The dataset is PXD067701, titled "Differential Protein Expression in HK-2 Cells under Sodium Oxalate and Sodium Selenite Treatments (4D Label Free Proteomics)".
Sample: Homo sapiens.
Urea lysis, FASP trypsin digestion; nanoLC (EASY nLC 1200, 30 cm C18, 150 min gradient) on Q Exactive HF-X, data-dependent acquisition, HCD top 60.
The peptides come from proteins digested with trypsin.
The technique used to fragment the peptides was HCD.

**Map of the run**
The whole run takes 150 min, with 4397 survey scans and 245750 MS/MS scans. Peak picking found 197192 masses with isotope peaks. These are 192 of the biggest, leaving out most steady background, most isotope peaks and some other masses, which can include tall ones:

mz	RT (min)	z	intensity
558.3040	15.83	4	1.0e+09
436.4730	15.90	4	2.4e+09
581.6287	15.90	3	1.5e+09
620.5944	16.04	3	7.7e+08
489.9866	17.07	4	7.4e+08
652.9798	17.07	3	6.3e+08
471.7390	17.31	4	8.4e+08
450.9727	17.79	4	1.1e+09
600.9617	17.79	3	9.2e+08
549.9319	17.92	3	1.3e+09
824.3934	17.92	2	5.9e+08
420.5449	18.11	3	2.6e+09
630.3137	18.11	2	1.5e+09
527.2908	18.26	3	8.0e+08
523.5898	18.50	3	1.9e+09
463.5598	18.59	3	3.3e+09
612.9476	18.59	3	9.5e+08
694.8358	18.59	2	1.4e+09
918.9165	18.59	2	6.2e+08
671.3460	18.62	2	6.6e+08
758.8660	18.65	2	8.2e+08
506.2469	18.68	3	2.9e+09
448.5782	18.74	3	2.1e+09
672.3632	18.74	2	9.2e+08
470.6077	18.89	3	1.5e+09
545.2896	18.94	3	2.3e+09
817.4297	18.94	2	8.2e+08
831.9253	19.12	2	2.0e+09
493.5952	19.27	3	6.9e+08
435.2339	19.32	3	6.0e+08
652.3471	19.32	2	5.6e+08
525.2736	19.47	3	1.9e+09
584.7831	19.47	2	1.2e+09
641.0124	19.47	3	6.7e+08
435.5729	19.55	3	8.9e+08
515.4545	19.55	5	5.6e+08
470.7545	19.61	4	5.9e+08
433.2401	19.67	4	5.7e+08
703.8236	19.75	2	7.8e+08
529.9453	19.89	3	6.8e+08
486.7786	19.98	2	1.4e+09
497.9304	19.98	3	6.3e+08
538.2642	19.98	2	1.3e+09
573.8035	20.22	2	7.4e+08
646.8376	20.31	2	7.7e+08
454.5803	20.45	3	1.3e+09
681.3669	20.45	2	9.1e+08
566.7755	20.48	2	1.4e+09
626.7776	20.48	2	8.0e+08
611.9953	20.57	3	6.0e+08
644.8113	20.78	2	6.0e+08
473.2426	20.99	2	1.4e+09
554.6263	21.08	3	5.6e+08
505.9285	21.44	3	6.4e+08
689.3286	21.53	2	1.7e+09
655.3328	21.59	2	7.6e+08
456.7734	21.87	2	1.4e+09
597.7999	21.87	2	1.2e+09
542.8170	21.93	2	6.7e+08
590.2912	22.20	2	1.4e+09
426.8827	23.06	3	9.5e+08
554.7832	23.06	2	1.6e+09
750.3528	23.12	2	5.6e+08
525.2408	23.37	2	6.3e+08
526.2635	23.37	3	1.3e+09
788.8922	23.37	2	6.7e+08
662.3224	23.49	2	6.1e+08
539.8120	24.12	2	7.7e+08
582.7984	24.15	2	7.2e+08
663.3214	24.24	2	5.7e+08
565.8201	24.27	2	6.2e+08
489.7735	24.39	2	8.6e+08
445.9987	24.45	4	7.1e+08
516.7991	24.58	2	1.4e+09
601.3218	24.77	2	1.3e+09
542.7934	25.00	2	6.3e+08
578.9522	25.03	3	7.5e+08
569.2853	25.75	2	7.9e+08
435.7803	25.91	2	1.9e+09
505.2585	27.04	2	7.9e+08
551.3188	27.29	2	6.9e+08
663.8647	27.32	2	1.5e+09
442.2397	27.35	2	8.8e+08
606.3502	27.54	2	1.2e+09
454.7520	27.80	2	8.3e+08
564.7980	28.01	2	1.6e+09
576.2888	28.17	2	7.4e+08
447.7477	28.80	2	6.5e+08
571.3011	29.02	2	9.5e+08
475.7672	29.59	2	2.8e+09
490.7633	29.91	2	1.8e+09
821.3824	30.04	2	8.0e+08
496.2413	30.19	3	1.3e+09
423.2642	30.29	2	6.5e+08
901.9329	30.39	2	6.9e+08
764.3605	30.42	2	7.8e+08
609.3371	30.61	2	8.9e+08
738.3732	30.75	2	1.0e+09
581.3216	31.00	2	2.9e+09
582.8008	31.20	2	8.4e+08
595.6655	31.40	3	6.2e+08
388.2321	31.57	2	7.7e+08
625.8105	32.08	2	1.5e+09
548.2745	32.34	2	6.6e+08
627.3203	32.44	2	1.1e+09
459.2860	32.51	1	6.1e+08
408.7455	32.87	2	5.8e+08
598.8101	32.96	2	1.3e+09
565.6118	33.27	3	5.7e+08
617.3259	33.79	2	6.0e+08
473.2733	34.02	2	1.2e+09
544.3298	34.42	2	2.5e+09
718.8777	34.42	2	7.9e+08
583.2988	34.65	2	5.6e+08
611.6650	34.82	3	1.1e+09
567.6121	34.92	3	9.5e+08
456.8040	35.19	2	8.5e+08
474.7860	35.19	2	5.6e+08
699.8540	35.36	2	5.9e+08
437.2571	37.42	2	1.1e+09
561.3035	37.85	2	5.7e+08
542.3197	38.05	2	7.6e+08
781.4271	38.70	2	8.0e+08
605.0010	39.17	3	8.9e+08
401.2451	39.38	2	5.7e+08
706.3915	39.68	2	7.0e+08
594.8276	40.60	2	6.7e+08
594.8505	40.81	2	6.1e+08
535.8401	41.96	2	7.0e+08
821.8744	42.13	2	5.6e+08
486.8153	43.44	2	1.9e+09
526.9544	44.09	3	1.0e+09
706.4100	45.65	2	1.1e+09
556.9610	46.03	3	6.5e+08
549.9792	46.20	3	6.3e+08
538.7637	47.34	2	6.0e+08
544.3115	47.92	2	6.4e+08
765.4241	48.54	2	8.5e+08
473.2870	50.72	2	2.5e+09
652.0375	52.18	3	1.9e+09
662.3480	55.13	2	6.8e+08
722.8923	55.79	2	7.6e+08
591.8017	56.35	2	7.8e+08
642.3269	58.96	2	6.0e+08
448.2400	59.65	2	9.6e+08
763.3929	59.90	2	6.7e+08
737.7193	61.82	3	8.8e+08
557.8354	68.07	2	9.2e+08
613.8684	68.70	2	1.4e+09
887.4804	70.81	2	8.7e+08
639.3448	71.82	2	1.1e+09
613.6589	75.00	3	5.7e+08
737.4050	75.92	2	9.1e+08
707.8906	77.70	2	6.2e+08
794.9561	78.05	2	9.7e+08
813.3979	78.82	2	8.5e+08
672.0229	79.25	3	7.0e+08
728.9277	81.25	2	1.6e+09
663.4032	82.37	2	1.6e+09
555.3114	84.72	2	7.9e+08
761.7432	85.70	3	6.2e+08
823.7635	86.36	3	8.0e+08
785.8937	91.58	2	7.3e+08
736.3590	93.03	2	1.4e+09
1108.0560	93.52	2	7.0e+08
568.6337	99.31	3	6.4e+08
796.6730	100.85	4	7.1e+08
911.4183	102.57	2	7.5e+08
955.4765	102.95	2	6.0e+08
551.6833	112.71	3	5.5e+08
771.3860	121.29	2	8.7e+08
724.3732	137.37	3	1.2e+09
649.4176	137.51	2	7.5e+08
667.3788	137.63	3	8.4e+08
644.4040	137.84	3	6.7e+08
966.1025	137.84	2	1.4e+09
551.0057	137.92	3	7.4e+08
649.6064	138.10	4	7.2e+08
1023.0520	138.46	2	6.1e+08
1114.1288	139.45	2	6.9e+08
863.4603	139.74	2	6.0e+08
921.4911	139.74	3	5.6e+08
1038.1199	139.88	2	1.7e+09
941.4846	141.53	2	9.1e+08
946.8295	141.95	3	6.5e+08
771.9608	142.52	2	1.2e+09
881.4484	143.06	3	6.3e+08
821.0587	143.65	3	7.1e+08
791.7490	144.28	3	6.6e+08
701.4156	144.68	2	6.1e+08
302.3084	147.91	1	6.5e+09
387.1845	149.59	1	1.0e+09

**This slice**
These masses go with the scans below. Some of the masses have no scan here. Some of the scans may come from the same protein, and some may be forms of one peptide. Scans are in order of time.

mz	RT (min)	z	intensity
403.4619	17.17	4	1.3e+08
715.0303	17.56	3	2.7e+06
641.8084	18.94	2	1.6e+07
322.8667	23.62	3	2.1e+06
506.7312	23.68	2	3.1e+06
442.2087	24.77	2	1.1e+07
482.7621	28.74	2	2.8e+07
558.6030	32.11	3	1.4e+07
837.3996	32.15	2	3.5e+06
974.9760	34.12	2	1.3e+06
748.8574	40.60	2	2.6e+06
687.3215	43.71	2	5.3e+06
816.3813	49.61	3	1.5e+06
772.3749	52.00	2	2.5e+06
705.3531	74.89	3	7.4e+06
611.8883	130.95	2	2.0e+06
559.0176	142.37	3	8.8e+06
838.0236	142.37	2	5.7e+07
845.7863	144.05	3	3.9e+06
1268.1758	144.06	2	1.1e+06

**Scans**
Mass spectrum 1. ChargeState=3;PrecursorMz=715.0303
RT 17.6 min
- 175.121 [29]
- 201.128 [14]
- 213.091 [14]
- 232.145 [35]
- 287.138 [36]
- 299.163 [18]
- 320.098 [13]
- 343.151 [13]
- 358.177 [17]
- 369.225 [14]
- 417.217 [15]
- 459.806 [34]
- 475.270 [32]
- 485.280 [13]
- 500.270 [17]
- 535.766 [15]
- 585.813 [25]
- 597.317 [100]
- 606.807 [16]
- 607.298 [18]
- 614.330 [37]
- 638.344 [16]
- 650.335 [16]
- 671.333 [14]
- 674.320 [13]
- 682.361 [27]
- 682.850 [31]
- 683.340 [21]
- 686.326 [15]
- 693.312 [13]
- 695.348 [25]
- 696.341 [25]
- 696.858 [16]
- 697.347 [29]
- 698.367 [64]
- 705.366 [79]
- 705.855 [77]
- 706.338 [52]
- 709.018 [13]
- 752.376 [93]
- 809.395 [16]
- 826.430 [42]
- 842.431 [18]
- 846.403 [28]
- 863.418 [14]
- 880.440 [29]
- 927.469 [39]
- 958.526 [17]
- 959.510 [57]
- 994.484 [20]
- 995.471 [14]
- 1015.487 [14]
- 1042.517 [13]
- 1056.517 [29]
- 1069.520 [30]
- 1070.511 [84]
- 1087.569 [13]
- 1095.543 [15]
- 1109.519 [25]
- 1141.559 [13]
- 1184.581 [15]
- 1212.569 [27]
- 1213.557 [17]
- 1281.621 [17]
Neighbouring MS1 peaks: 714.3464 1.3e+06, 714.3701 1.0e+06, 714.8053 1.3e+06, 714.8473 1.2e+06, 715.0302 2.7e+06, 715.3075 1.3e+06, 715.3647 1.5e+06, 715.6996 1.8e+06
Likeliest peptide: ISC[Carbamidomethyl]VKEEIQETQTPTHSR (99%)
Peak labels:
175.121	y_1+
201.128	b_2+
299.163	y_5++
343.151	b_3-H2O+
500.270	y_4+
535.766	b_9-NH3++
597.317	y_5+
698.367	y_6+
709.018	parent-H2O+++
809.395	y_7-NH3+
826.430	y_7+
842.431	y_14++
927.469	y_8+
1015.487	y_17++
1056.517	y_9+
1087.569	b_9+
1184.581	y_10+

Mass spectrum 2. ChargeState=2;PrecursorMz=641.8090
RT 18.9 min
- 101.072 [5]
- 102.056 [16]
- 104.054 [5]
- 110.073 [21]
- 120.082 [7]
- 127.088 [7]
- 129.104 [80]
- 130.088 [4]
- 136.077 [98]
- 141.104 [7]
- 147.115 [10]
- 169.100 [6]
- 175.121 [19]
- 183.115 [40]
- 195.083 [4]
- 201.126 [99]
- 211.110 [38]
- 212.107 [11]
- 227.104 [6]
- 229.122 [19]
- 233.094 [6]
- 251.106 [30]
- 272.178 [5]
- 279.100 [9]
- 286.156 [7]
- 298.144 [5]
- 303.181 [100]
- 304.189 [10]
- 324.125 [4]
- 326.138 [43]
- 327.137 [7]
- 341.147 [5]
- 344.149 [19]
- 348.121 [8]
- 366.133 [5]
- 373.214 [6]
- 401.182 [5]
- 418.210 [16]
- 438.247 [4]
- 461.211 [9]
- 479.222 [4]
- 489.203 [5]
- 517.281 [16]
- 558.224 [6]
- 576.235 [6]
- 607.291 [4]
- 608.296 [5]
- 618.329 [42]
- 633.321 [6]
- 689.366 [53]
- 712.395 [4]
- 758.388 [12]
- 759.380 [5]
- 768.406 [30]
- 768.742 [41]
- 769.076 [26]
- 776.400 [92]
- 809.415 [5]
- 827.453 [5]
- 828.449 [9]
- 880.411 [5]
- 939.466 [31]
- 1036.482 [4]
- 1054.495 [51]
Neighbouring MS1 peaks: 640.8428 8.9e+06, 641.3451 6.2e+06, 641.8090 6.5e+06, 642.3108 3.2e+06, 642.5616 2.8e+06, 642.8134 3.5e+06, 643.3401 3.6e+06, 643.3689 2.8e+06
Likeliest peptide: EVDYSATVDQR (99%)
Peak labels:
101.072	imm(Q)
102.056	a_1+
136.077	imm(Y)
175.121	y_1+
201.126	a_2+
211.110	b_2-H2O+
229.122	b_2+
233.094	int. YS-H2O
251.106	int. YS
279.100	int. DY
286.156	y_2-NH3+
303.181	y_2+
326.138	b_3-H2O+
344.149	b_3+
348.121	int. DYS-H2O
366.133	int. DYS
401.182	y_3-NH3+
418.210	y_3+
489.203	b_4-H2O+
517.281	y_4+
576.235	b_5-H2O+
618.329	y_5+
689.366	y_6+
758.388	y_7-H2O+
759.380	y_7-NH3+
776.400	y_7+
939.466	y_8+
1036.482	y_9-H2O+
1054.495	y_9+

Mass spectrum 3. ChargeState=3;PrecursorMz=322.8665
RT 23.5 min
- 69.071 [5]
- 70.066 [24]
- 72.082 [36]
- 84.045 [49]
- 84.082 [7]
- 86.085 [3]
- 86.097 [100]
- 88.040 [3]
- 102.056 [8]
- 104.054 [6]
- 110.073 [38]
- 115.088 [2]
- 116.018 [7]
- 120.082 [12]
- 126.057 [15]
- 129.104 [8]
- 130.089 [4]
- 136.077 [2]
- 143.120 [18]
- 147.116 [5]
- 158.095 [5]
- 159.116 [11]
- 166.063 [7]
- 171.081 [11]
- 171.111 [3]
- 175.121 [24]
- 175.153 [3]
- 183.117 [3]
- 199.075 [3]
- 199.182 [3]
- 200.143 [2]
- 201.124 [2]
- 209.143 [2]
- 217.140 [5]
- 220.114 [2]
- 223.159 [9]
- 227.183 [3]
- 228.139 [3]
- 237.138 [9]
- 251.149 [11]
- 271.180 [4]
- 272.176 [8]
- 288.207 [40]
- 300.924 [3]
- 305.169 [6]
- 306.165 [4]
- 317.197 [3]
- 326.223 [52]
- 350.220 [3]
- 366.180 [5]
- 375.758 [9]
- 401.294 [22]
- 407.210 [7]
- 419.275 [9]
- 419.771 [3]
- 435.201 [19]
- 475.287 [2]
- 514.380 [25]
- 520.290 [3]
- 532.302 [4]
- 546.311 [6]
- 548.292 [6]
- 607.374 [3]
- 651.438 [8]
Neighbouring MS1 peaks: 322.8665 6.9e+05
Likeliest peptide: ESVHIILR (99%)
Peak labels:
72.082	imm(V)
84.045	imm(E-H2O)
86.097	imm(L/I)
102.056	a_1+
110.073	imm(H)
158.095	y_1-NH3+
175.121	y_1+
199.075	b_2-H2O+
209.143	int. VH-CO
237.138	int. VH
271.180	y_2-NH3+
288.207	y_2+
326.223	y_5++
375.758	y_6++
401.294	y_3+
419.275	y_7++
435.201	b_4-H2O+
514.380	y_4+
548.292	b_5-H2O+
651.438	y_5+

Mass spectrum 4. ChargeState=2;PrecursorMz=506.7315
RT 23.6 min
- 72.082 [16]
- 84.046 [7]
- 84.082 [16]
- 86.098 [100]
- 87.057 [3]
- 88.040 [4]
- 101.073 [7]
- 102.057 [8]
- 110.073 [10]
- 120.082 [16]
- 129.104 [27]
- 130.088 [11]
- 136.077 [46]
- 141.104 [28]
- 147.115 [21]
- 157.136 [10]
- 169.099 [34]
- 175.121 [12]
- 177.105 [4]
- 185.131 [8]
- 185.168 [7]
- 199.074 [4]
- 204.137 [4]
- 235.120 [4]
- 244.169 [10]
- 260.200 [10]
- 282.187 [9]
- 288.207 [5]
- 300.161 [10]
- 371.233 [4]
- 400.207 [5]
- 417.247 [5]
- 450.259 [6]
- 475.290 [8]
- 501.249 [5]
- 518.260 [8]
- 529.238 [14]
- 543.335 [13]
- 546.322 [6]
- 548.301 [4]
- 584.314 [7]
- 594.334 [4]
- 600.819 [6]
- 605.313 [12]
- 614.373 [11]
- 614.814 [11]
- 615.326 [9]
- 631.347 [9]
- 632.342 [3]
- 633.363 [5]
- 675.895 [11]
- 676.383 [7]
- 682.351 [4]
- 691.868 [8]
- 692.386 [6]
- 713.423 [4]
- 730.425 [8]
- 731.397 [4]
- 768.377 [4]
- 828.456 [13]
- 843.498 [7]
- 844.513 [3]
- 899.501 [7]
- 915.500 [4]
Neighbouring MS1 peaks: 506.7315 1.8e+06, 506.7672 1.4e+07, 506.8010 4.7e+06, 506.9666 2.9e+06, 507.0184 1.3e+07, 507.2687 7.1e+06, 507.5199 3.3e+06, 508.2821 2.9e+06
Likeliest peptide: EDYGMELR (80%)
Peak labels:
84.046	imm(E-H2O)
86.098	imm(L/I)
88.040	imm(D)
102.057	a_1+
136.077	imm(Y)
175.121	y_1+
288.207	y_2+
417.247	y_3+
548.301	y_4+
605.313	y_5+
768.377	y_6+

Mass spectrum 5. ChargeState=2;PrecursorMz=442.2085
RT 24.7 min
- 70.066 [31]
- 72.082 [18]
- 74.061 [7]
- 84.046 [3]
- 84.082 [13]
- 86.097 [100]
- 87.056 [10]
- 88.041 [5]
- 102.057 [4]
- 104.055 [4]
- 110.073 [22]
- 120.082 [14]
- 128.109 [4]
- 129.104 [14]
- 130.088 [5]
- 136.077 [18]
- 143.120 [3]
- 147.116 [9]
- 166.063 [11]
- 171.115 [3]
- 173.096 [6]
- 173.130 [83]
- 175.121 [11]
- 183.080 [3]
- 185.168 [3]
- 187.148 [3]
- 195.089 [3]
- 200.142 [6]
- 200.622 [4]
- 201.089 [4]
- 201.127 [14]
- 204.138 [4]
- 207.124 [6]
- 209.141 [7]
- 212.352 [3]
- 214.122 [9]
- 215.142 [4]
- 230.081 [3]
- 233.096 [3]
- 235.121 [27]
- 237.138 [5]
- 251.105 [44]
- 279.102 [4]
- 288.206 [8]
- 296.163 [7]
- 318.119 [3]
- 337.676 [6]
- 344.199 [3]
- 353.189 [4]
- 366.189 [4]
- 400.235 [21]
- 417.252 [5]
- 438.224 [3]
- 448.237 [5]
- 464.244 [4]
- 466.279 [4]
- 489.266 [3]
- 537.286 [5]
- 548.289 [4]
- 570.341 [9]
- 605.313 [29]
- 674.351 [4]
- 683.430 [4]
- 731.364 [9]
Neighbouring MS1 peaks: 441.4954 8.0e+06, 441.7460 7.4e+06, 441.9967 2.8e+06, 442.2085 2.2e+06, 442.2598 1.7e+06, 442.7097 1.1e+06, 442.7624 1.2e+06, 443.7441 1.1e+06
Likeliest peptide: DYGMELR (75%)
Peak labels:
84.046	imm(E-H2O)
86.097	imm(L/I)
88.041	a_1+
102.057	imm(E)
104.055	imm(M)
136.077	imm(Y)
175.121	y_1+
251.105	a_2+
279.102	b_2+
288.206	y_2+
417.252	y_3+
548.289	y_4+
605.313	y_5+

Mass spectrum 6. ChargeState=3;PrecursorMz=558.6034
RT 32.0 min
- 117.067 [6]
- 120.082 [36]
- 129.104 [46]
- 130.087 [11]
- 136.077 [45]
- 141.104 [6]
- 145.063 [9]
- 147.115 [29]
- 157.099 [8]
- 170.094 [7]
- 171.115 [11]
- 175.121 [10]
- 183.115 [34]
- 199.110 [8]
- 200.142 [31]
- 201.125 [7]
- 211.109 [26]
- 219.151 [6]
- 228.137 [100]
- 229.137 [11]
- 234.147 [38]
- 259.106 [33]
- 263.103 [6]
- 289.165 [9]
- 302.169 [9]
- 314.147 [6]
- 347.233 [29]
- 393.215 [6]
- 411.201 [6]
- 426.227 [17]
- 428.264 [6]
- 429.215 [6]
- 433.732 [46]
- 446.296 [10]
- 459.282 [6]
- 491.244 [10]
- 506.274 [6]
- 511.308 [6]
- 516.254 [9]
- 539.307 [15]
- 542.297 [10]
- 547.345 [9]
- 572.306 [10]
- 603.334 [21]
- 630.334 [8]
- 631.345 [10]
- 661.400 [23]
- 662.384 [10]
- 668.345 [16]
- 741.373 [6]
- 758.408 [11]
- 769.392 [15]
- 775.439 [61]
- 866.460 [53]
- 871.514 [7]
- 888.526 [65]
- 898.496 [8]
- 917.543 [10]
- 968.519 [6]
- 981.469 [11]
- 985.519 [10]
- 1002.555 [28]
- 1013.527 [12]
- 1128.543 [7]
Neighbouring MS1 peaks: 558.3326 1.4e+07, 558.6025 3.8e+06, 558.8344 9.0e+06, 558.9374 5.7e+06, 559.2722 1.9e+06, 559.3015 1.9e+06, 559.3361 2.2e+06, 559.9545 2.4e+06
Likeliest peptide: SGNMGVFDPTEIHNR (99%)
Peak labels:
117.067	a_2+
120.082	imm(F)
145.063	b_2+
175.121	y_1+
259.106	b_3+
289.165	y_2+
426.227	y_3+
433.732	y_7++
491.244	y_8++
539.307	y_4+
668.345	y_5+
769.392	y_6+
866.460	y_7+
981.469	y_8+
1128.543	y_9+

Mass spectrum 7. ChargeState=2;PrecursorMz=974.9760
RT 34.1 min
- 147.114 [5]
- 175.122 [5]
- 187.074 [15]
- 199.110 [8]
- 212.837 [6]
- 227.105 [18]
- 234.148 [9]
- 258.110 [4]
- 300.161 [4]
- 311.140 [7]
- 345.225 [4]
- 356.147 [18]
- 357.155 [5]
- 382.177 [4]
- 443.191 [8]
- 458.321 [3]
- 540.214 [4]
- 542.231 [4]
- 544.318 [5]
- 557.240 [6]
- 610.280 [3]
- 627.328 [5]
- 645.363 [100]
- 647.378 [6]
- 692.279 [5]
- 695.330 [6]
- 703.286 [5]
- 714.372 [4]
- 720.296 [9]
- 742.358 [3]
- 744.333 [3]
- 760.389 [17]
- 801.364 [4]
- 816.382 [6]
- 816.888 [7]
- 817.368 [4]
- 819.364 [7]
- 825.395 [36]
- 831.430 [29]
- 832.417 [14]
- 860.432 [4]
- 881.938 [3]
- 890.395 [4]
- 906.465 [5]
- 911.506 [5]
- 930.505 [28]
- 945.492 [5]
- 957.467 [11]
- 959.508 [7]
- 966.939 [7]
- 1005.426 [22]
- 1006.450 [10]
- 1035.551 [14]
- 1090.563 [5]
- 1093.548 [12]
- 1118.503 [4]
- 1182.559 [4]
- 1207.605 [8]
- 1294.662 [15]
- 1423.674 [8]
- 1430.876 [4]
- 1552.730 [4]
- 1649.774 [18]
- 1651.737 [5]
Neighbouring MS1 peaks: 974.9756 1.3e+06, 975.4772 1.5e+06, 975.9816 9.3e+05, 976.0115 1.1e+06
Likeliest peptide: GEIPEESNYVADPGGSLSK (99%)
Peak labels:
147.114	y_1+
187.074	b_2+
199.110	int. PE-CO
227.105	int. PE
234.148	y_2+
300.161	b_3+
356.147	int. PEE
645.363	y_7+
720.296	int. PEESNY
760.389	y_8+
816.382	y_16-H2O++
816.888	y_16-NH3++
825.395	y_16++
831.430	y_9+
881.938	y_17++
930.505	y_10+
1093.548	y_11+
1118.503	b_10+
1207.605	y_12+
1294.662	y_13+
1423.674	y_14+
1552.730	y_15+
1649.774	y_16+

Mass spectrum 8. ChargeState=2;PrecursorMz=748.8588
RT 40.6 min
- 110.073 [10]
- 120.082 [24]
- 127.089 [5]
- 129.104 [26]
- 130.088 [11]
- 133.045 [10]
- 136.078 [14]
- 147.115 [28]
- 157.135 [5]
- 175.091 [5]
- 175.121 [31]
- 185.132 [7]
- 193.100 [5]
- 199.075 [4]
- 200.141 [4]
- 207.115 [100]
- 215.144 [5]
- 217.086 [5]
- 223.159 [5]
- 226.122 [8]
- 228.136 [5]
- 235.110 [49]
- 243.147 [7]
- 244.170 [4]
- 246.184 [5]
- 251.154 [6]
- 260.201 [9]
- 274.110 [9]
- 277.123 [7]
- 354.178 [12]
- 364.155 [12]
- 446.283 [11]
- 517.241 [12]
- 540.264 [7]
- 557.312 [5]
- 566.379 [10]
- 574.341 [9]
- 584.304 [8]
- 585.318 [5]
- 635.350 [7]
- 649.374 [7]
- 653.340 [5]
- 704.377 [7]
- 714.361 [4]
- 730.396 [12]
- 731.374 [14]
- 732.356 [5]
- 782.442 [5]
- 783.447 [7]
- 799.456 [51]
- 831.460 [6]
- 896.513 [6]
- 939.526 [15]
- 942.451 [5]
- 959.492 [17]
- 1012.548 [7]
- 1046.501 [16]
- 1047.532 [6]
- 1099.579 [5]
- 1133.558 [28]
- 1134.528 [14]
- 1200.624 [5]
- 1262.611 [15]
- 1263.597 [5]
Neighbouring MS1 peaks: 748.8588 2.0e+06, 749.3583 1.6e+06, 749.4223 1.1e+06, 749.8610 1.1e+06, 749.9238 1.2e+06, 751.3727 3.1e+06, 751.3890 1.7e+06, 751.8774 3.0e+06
Likeliest peptide: SFESSC[Carbamidomethyl]PQQWIK (99%)
Peak labels:
120.082	imm(F)
129.104	y_1-H2O+
130.088	y_1-NH3+
133.045	imm(C(cam))
147.115	y_1+
199.075	int. ES-H2O
207.115	a_2+
217.086	int. ES
226.122	int. PQ
235.110	b_2+
260.201	y_2+
277.123	int. FE
364.155	b_3+
446.283	y_3+
540.264	int. PQQW
557.312	y_4-NH3+
574.341	y_4+
799.456	y_6+
942.451	y_7-NH3+
959.492	y_7+
1133.558	y_9+
1262.611	y_10+

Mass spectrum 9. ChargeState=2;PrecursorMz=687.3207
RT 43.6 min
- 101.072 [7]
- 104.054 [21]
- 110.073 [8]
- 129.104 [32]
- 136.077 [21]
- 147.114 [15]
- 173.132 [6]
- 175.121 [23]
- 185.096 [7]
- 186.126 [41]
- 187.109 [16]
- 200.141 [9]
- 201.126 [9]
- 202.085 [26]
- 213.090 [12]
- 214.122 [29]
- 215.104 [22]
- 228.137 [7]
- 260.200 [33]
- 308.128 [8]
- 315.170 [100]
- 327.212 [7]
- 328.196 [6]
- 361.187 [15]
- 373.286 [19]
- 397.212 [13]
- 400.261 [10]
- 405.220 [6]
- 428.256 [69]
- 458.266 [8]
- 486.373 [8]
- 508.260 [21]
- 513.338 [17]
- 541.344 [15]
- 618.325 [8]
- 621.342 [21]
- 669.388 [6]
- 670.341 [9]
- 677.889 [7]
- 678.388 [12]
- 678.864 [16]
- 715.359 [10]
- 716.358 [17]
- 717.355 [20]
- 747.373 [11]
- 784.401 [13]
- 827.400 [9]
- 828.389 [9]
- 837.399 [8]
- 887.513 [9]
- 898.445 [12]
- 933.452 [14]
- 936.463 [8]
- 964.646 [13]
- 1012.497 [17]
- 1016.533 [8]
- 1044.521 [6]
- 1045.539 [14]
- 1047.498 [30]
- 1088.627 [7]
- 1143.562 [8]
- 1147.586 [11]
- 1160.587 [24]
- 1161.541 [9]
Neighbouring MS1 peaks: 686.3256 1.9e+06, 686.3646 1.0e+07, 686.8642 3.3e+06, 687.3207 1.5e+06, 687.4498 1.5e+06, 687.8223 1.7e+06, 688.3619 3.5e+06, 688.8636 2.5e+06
Likeliest peptide: ETMNNYLFGER (99%)
Peak labels:
104.054	imm(M)
136.077	imm(Y)
175.121	y_1+
213.090	b_2-H2O+
361.187	y_3+
508.260	y_4+
621.342	y_5+
784.401	y_6+
898.445	y_7+
1012.497	y_8+

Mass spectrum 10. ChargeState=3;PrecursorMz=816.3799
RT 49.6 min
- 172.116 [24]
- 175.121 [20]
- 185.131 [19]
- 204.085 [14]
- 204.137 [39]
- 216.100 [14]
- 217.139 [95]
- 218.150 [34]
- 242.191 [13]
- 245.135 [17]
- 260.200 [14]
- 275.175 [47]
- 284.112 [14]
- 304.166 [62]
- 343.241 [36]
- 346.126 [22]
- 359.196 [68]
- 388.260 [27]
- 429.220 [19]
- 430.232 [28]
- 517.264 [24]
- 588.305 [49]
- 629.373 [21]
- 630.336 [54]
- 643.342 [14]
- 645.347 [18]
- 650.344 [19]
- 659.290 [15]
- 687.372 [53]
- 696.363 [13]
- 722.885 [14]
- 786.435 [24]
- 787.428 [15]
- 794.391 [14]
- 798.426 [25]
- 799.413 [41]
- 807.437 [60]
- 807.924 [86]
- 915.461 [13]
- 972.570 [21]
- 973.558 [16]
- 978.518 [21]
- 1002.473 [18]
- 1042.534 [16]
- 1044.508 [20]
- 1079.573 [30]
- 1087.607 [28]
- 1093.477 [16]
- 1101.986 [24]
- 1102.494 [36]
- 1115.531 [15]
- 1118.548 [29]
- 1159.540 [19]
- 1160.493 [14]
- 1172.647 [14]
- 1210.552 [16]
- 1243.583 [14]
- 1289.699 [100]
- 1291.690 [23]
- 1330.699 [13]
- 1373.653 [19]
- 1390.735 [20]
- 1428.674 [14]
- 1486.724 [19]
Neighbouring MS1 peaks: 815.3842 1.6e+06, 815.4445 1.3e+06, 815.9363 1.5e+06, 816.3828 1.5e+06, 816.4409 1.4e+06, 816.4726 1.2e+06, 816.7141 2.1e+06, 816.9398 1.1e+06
Likeliest peptide: MIC[Carbamidomethyl]NFLHENEDEEVVASAPDK (99%)
Peak labels:
217.139	a_2+
245.135	b_2+
359.196	y_3+
430.232	y_4+
517.264	y_5+
588.305	y_6+
687.372	y_7+
786.435	y_8+
915.461	y_9+
1044.508	y_10+
1093.477	b_19++
1101.986	y_19++
1102.494	y_19++ 13C
1159.540	y_11+

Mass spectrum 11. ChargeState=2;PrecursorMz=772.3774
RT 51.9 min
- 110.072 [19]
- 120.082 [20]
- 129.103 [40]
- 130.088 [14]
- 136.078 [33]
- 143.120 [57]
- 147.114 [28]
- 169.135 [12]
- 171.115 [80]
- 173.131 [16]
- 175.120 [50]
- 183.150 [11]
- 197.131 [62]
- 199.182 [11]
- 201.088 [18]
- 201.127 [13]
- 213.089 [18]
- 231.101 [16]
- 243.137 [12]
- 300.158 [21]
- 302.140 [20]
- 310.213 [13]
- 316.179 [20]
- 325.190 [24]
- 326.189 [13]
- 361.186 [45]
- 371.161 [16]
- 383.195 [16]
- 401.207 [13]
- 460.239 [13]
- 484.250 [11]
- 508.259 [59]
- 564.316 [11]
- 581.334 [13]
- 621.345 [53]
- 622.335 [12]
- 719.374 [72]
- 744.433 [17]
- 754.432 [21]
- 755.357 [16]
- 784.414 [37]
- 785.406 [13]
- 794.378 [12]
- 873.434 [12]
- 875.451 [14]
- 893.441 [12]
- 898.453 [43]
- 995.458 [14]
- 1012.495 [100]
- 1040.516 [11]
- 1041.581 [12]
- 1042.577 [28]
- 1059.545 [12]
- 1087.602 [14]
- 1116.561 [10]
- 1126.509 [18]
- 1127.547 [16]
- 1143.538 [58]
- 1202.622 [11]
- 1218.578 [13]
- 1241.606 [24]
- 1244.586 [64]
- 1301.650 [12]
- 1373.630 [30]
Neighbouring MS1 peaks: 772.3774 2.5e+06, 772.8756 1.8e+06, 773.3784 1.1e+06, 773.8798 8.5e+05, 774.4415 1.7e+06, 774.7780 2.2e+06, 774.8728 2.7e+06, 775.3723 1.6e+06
Compared with scan 9, the neutral mass is about 170.11 Da heavier. The peaks in common include that scan's y_1+, y_3+, y_4+, y_5+, y_6+, y_7+ and y_8+.
Likeliest peptide: VAETMNNYLFGER (99%)
Peak labels:
120.082	imm(F)
136.078	imm(Y)
143.120	a_2+
171.115	b_2+
175.120	y_1+
201.088	int. AE
213.089	int. ET-H2O
231.101	int. ET
300.158	b_3+
302.140	int. AET
361.186	y_3+
383.195	b_4-H2O+
401.207	b_4+
508.259	y_4+
621.345	y_5+
784.414	y_6+
898.453	y_7+
1012.495	y_8+
1126.509	y_9-NH3+
1143.538	y_9+
1244.586	y_10+
1373.630	y_11+

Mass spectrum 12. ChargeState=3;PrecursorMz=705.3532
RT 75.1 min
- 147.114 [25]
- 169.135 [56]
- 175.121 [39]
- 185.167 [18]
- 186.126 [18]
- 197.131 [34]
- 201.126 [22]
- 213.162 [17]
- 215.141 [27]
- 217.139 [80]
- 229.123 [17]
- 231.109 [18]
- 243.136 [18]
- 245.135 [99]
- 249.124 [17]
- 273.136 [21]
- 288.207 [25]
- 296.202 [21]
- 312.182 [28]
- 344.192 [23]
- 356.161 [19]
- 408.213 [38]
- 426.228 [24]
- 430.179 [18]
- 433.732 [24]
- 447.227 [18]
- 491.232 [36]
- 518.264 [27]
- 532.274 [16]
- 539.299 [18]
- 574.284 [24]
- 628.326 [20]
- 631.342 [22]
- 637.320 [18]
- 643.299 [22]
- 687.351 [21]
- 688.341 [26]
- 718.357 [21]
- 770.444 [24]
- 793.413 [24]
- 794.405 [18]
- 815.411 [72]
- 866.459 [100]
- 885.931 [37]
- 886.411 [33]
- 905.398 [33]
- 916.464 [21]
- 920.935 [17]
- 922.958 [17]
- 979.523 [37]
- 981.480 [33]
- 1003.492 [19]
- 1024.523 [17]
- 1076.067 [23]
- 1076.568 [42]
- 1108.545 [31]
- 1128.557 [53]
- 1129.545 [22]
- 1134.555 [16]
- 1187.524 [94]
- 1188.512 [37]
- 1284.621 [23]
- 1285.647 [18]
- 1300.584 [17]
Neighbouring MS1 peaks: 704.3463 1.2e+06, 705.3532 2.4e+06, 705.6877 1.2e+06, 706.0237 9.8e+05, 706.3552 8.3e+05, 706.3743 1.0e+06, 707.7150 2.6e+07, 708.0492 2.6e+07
Compared with scan 6, the neutral mass is about 440.25 Da heavier. Recurring here: that scan's y_1+, y_3+, y_4+, y_7+, y_7++, y_8+, y_8++ and y_9+.
Likeliest peptide: IMVPSGNMGVFDPTEIHNR (98%)
Peak labels:
175.121	y_1+
217.139	a_2+
245.135	b_2+
356.161	int. PSGN
408.213	y_3-H2O+
426.228	y_3+
433.732	y_7++
491.232	y_8++
539.299	y_4+
866.459	y_7+
885.931	y_16++
981.480	y_8+
1128.557	y_9+
1284.621	y_11+

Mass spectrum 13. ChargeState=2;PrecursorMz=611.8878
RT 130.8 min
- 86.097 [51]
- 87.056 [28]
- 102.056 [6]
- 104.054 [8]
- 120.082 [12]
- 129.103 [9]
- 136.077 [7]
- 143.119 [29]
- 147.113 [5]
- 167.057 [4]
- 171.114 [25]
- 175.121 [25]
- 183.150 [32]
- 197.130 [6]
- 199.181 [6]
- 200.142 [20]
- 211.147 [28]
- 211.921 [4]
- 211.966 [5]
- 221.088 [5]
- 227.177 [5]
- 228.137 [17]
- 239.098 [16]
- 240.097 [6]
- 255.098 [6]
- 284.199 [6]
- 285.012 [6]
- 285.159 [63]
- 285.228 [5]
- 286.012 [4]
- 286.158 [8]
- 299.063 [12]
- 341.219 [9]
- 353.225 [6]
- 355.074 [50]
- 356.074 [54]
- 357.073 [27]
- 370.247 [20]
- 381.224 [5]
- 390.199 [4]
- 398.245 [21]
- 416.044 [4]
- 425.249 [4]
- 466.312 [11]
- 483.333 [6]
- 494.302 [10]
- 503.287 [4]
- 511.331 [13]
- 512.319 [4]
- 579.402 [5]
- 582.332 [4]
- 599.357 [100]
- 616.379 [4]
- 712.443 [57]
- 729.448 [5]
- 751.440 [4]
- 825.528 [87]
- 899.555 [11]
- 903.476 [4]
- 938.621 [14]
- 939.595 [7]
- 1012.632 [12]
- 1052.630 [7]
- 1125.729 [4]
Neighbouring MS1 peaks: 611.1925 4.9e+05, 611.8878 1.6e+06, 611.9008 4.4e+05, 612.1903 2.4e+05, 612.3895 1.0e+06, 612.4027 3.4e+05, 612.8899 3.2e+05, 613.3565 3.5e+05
Likeliest peptide: GLNILIPVLDR (99%)
Peak labels:
86.097	imm(L/I)
87.056	imm(N)
143.119	a_2+
171.114	b_2+
175.121	y_1+
183.150	int. IP-CO
197.130	int. PV
199.181	int. IL-CO
200.142	int. LN-CO
211.147	int. IP
227.177	int. IL
228.137	int. LN
285.159	b_3+
370.247	a_4+
398.245	b_4+
483.333	a_5+
494.302	b_5-NH3+
511.331	b_5+
582.332	y_5-NH3+
599.357	y_5+
712.443	y_6+
825.528	y_7+
938.621	y_8+

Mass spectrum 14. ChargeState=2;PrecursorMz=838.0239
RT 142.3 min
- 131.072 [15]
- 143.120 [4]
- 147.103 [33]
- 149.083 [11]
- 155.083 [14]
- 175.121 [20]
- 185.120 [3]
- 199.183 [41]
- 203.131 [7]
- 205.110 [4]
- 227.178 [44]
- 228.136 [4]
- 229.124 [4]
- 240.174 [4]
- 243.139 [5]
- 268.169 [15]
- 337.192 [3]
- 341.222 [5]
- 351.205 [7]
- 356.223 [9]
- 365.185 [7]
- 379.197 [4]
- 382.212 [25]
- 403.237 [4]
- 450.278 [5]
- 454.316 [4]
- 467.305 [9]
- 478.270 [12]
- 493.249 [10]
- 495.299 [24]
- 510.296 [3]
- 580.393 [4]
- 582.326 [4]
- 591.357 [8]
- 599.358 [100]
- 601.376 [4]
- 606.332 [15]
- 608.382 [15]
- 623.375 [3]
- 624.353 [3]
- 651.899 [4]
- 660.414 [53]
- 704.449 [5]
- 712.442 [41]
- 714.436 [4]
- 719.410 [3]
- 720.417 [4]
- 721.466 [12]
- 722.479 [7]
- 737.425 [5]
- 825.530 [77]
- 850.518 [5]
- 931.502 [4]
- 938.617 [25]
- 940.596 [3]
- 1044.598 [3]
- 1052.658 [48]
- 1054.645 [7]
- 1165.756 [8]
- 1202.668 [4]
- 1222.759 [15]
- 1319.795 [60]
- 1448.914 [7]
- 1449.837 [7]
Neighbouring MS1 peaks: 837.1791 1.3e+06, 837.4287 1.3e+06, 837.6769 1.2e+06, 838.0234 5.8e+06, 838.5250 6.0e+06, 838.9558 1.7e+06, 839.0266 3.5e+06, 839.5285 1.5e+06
Against scan 13, this peptide measures about 452.27 Da heavier. Shared peaks include that scan's y_1+, y_5+, y_6+, y_7+ and y_8+. Shifted by that mass: that scan's b_2+ to 623.375 (b_6+ here), b_3+ to 737.425 (b_7+ here), b_4+ to 850.518 (b_8+ here).
Likeliest peptide: ILEPGLNILIPVLDR (99%)
Peak labels:
155.083	int. PG
175.121	y_1+
199.183	a_2+
227.178	b_2+
228.136	int. LN
243.139	int. LE
268.169	int. PGL
341.222	int. LNI
356.223	b_3+
382.212	int. PGLN
403.237	y_3+
495.299	int. PGLNI
510.296	b_5+
582.326	y_5-NH3+
599.358	y_5+
608.382	int. PGLNIL
623.375	b_6+
651.899	y_12-NH3++
660.414	y_12++
712.442	y_6+
719.410	b_7-H2O+
737.425	b_7+
825.530	y_7+
850.518	b_8+
938.617	y_8+
1052.658	y_9+
1165.756	y_10+
1222.759	y_11+

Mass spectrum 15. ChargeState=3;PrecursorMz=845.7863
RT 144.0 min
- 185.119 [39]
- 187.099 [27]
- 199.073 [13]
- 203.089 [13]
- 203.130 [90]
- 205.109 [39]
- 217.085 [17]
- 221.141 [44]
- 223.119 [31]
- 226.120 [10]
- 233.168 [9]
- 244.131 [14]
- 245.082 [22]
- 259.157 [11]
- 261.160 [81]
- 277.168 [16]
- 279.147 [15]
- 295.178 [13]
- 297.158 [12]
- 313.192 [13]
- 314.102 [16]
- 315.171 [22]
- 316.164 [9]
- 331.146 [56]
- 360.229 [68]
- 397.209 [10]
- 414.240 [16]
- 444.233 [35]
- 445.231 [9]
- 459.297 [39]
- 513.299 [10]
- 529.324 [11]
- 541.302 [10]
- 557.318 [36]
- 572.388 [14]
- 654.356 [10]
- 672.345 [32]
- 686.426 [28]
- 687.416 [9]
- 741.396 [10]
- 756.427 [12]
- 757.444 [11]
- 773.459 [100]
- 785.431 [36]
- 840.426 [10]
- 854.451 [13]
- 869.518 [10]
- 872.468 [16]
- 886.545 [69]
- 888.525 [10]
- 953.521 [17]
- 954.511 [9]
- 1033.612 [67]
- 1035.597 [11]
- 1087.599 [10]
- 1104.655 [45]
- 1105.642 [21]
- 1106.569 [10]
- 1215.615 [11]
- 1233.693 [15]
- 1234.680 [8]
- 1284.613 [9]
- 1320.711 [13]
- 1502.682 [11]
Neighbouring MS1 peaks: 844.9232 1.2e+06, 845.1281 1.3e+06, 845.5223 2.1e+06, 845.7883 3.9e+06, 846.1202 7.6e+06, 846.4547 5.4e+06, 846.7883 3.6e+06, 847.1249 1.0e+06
Likeliest peptide: MAQLLDLSVDESEAFLSNLVVNK (99%)
Peak labels:
199.073	int. ES-H2O
203.089	b_2+
217.085	int. ES
244.131	y_2-NH3+
245.082	int. DE
261.160	y_2+
297.158	int. LSN-H2O
313.192	int. AQL
315.171	int. LSN
331.146	b_3+
360.229	y_3+
414.240	int. SNLV
444.233	b_4+
459.297	y_4+
529.324	a_5+
557.318	b_5+
572.388	y_5+
672.345	b_6+
686.426	y_6+
756.427	y_7-NH3+
773.459	y_7+
785.431	b_7+
854.451	b_8-H2O+
869.518	y_8-NH3+
872.468	b_8+
886.545	y_8+
953.521	b_9-H2O+
954.511	b_9-NH3+
1033.612	y_9+
1104.655	y_10+
1215.615	b_11+
1233.693	y_11+
1284.613	b_12-H2O+
1320.711	y_12+

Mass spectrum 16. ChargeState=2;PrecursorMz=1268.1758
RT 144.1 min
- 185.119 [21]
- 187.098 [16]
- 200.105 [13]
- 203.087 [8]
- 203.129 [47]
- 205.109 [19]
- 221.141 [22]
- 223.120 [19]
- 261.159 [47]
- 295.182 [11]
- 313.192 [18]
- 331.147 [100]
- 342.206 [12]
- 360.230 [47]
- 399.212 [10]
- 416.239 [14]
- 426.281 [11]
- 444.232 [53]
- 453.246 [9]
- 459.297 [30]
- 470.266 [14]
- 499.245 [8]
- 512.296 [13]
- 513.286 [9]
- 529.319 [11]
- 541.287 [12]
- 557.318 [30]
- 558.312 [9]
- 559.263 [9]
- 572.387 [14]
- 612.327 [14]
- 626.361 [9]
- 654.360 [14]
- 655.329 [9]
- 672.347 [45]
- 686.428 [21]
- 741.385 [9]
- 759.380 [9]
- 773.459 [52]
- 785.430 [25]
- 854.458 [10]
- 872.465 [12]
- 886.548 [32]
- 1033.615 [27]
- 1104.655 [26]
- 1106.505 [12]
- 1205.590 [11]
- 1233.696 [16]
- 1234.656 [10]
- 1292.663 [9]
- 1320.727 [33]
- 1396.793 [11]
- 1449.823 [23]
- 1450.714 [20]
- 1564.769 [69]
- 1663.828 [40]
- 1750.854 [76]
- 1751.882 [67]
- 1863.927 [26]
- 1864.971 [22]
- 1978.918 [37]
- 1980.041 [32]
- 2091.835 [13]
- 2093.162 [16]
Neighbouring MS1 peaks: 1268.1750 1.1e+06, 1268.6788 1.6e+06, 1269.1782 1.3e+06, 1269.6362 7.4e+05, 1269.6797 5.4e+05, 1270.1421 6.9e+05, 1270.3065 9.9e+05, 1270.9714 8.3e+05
Same neutral mass as scan 15, in a different charge state and at about the same time. Shared peaks include that scan's y_5+, y_6+, y_7+, y_8+, y_9+, y_10+, y_11+ and y_12+.
Likeliest peptide: MAQLLDLSVDESEAFLSNLVVNK (99%)
Peak labels:
200.105	int. AQ
203.087	b_2+
261.159	y_2+
313.192	int. AQL
331.147	b_3+
342.206	int. LLD
360.230	y_3+
416.239	a_4+
444.232	b_4+
459.297	y_4+
470.266	int. QLLD
529.319	a_5+
557.318	b_5+
572.387	y_5+
672.347	b_6+
686.428	y_6+
773.459	y_7+
785.430	b_7+
854.458	b_8-H2O+
872.465	b_8+
886.548	y_8+
1033.615	y_9+
1104.655	y_10+
1233.696	y_11+
1320.727	y_12+

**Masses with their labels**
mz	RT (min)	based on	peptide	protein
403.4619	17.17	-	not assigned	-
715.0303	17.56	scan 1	ISC[Carbamidomethyl]VKEEIQETQTPTHSR	NIFK
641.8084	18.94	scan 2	EVDYSATVDQR	PSMD12
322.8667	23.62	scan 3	ESVHIILR	XPO7
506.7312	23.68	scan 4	EDYGMELR (uncertain)	PSMD12, if the peptide is right
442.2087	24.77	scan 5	DYGMELR (uncertain)	PSMD12, if the peptide is right
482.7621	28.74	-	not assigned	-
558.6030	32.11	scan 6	SGNMGVFDPTEIHNR	CNIH4
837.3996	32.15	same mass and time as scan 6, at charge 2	SGNMGVFDPTEIHNR	CNIH4
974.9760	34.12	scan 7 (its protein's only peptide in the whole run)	GEIPEESNYVADPGGSLSK	ZBTB38 (rests on one peptide)
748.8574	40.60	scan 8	SFESSC[Carbamidomethyl]PQQWIK	COA6
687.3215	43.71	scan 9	ETMNNYLFGER	NIFK
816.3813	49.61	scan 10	MIC[Carbamidomethyl]NFLHENEDEEVVASAPDK	GTF3C6
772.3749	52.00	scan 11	VAETMNNYLFGER	NIFK
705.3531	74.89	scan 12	IMVPSGNMGVFDPTEIHNR	CNIH4
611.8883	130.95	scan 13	GLNILIPVLDR	STOML2
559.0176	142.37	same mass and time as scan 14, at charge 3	ILEPGLNILIPVLDR	STOML2
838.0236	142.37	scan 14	ILEPGLNILIPVLDR	STOML2
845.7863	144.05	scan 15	MAQLLDLSVDESEAFLSNLVVNK	PSMD12
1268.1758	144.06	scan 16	MAQLLDLSVDESEAFLSNLVVNK	PSMD12

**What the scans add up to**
- Scans 1, 9 and 11: 3 peptides of MKI67 FHA domain-interacting nucleolar phosphoprotein (NIFK, Q9BYG3). These scans cover residues 102-114 and 267-284 of its 293 residues.
- Scans 2, 15 and 16: 2 peptides of 26S proteasome non-ATPase regulatory subunit 12 (PSMD12, O00232). These scans cover residues 17-27 and 378-400 of its 456 residues. Scans 4 and 5 may belong here too.
- Scans 6 and 12: 2 peptides of Protein cornichon homolog 4 (CNIH4, Q9P003). These scans cover residues 86-104 of its 139 residues.
- Scans 13 and 14: 2 peptides of Stomatin-like protein 2, mitochondrial (STOML2, Q9UJZ1). These scans cover residues 58-72 of its 356 residues.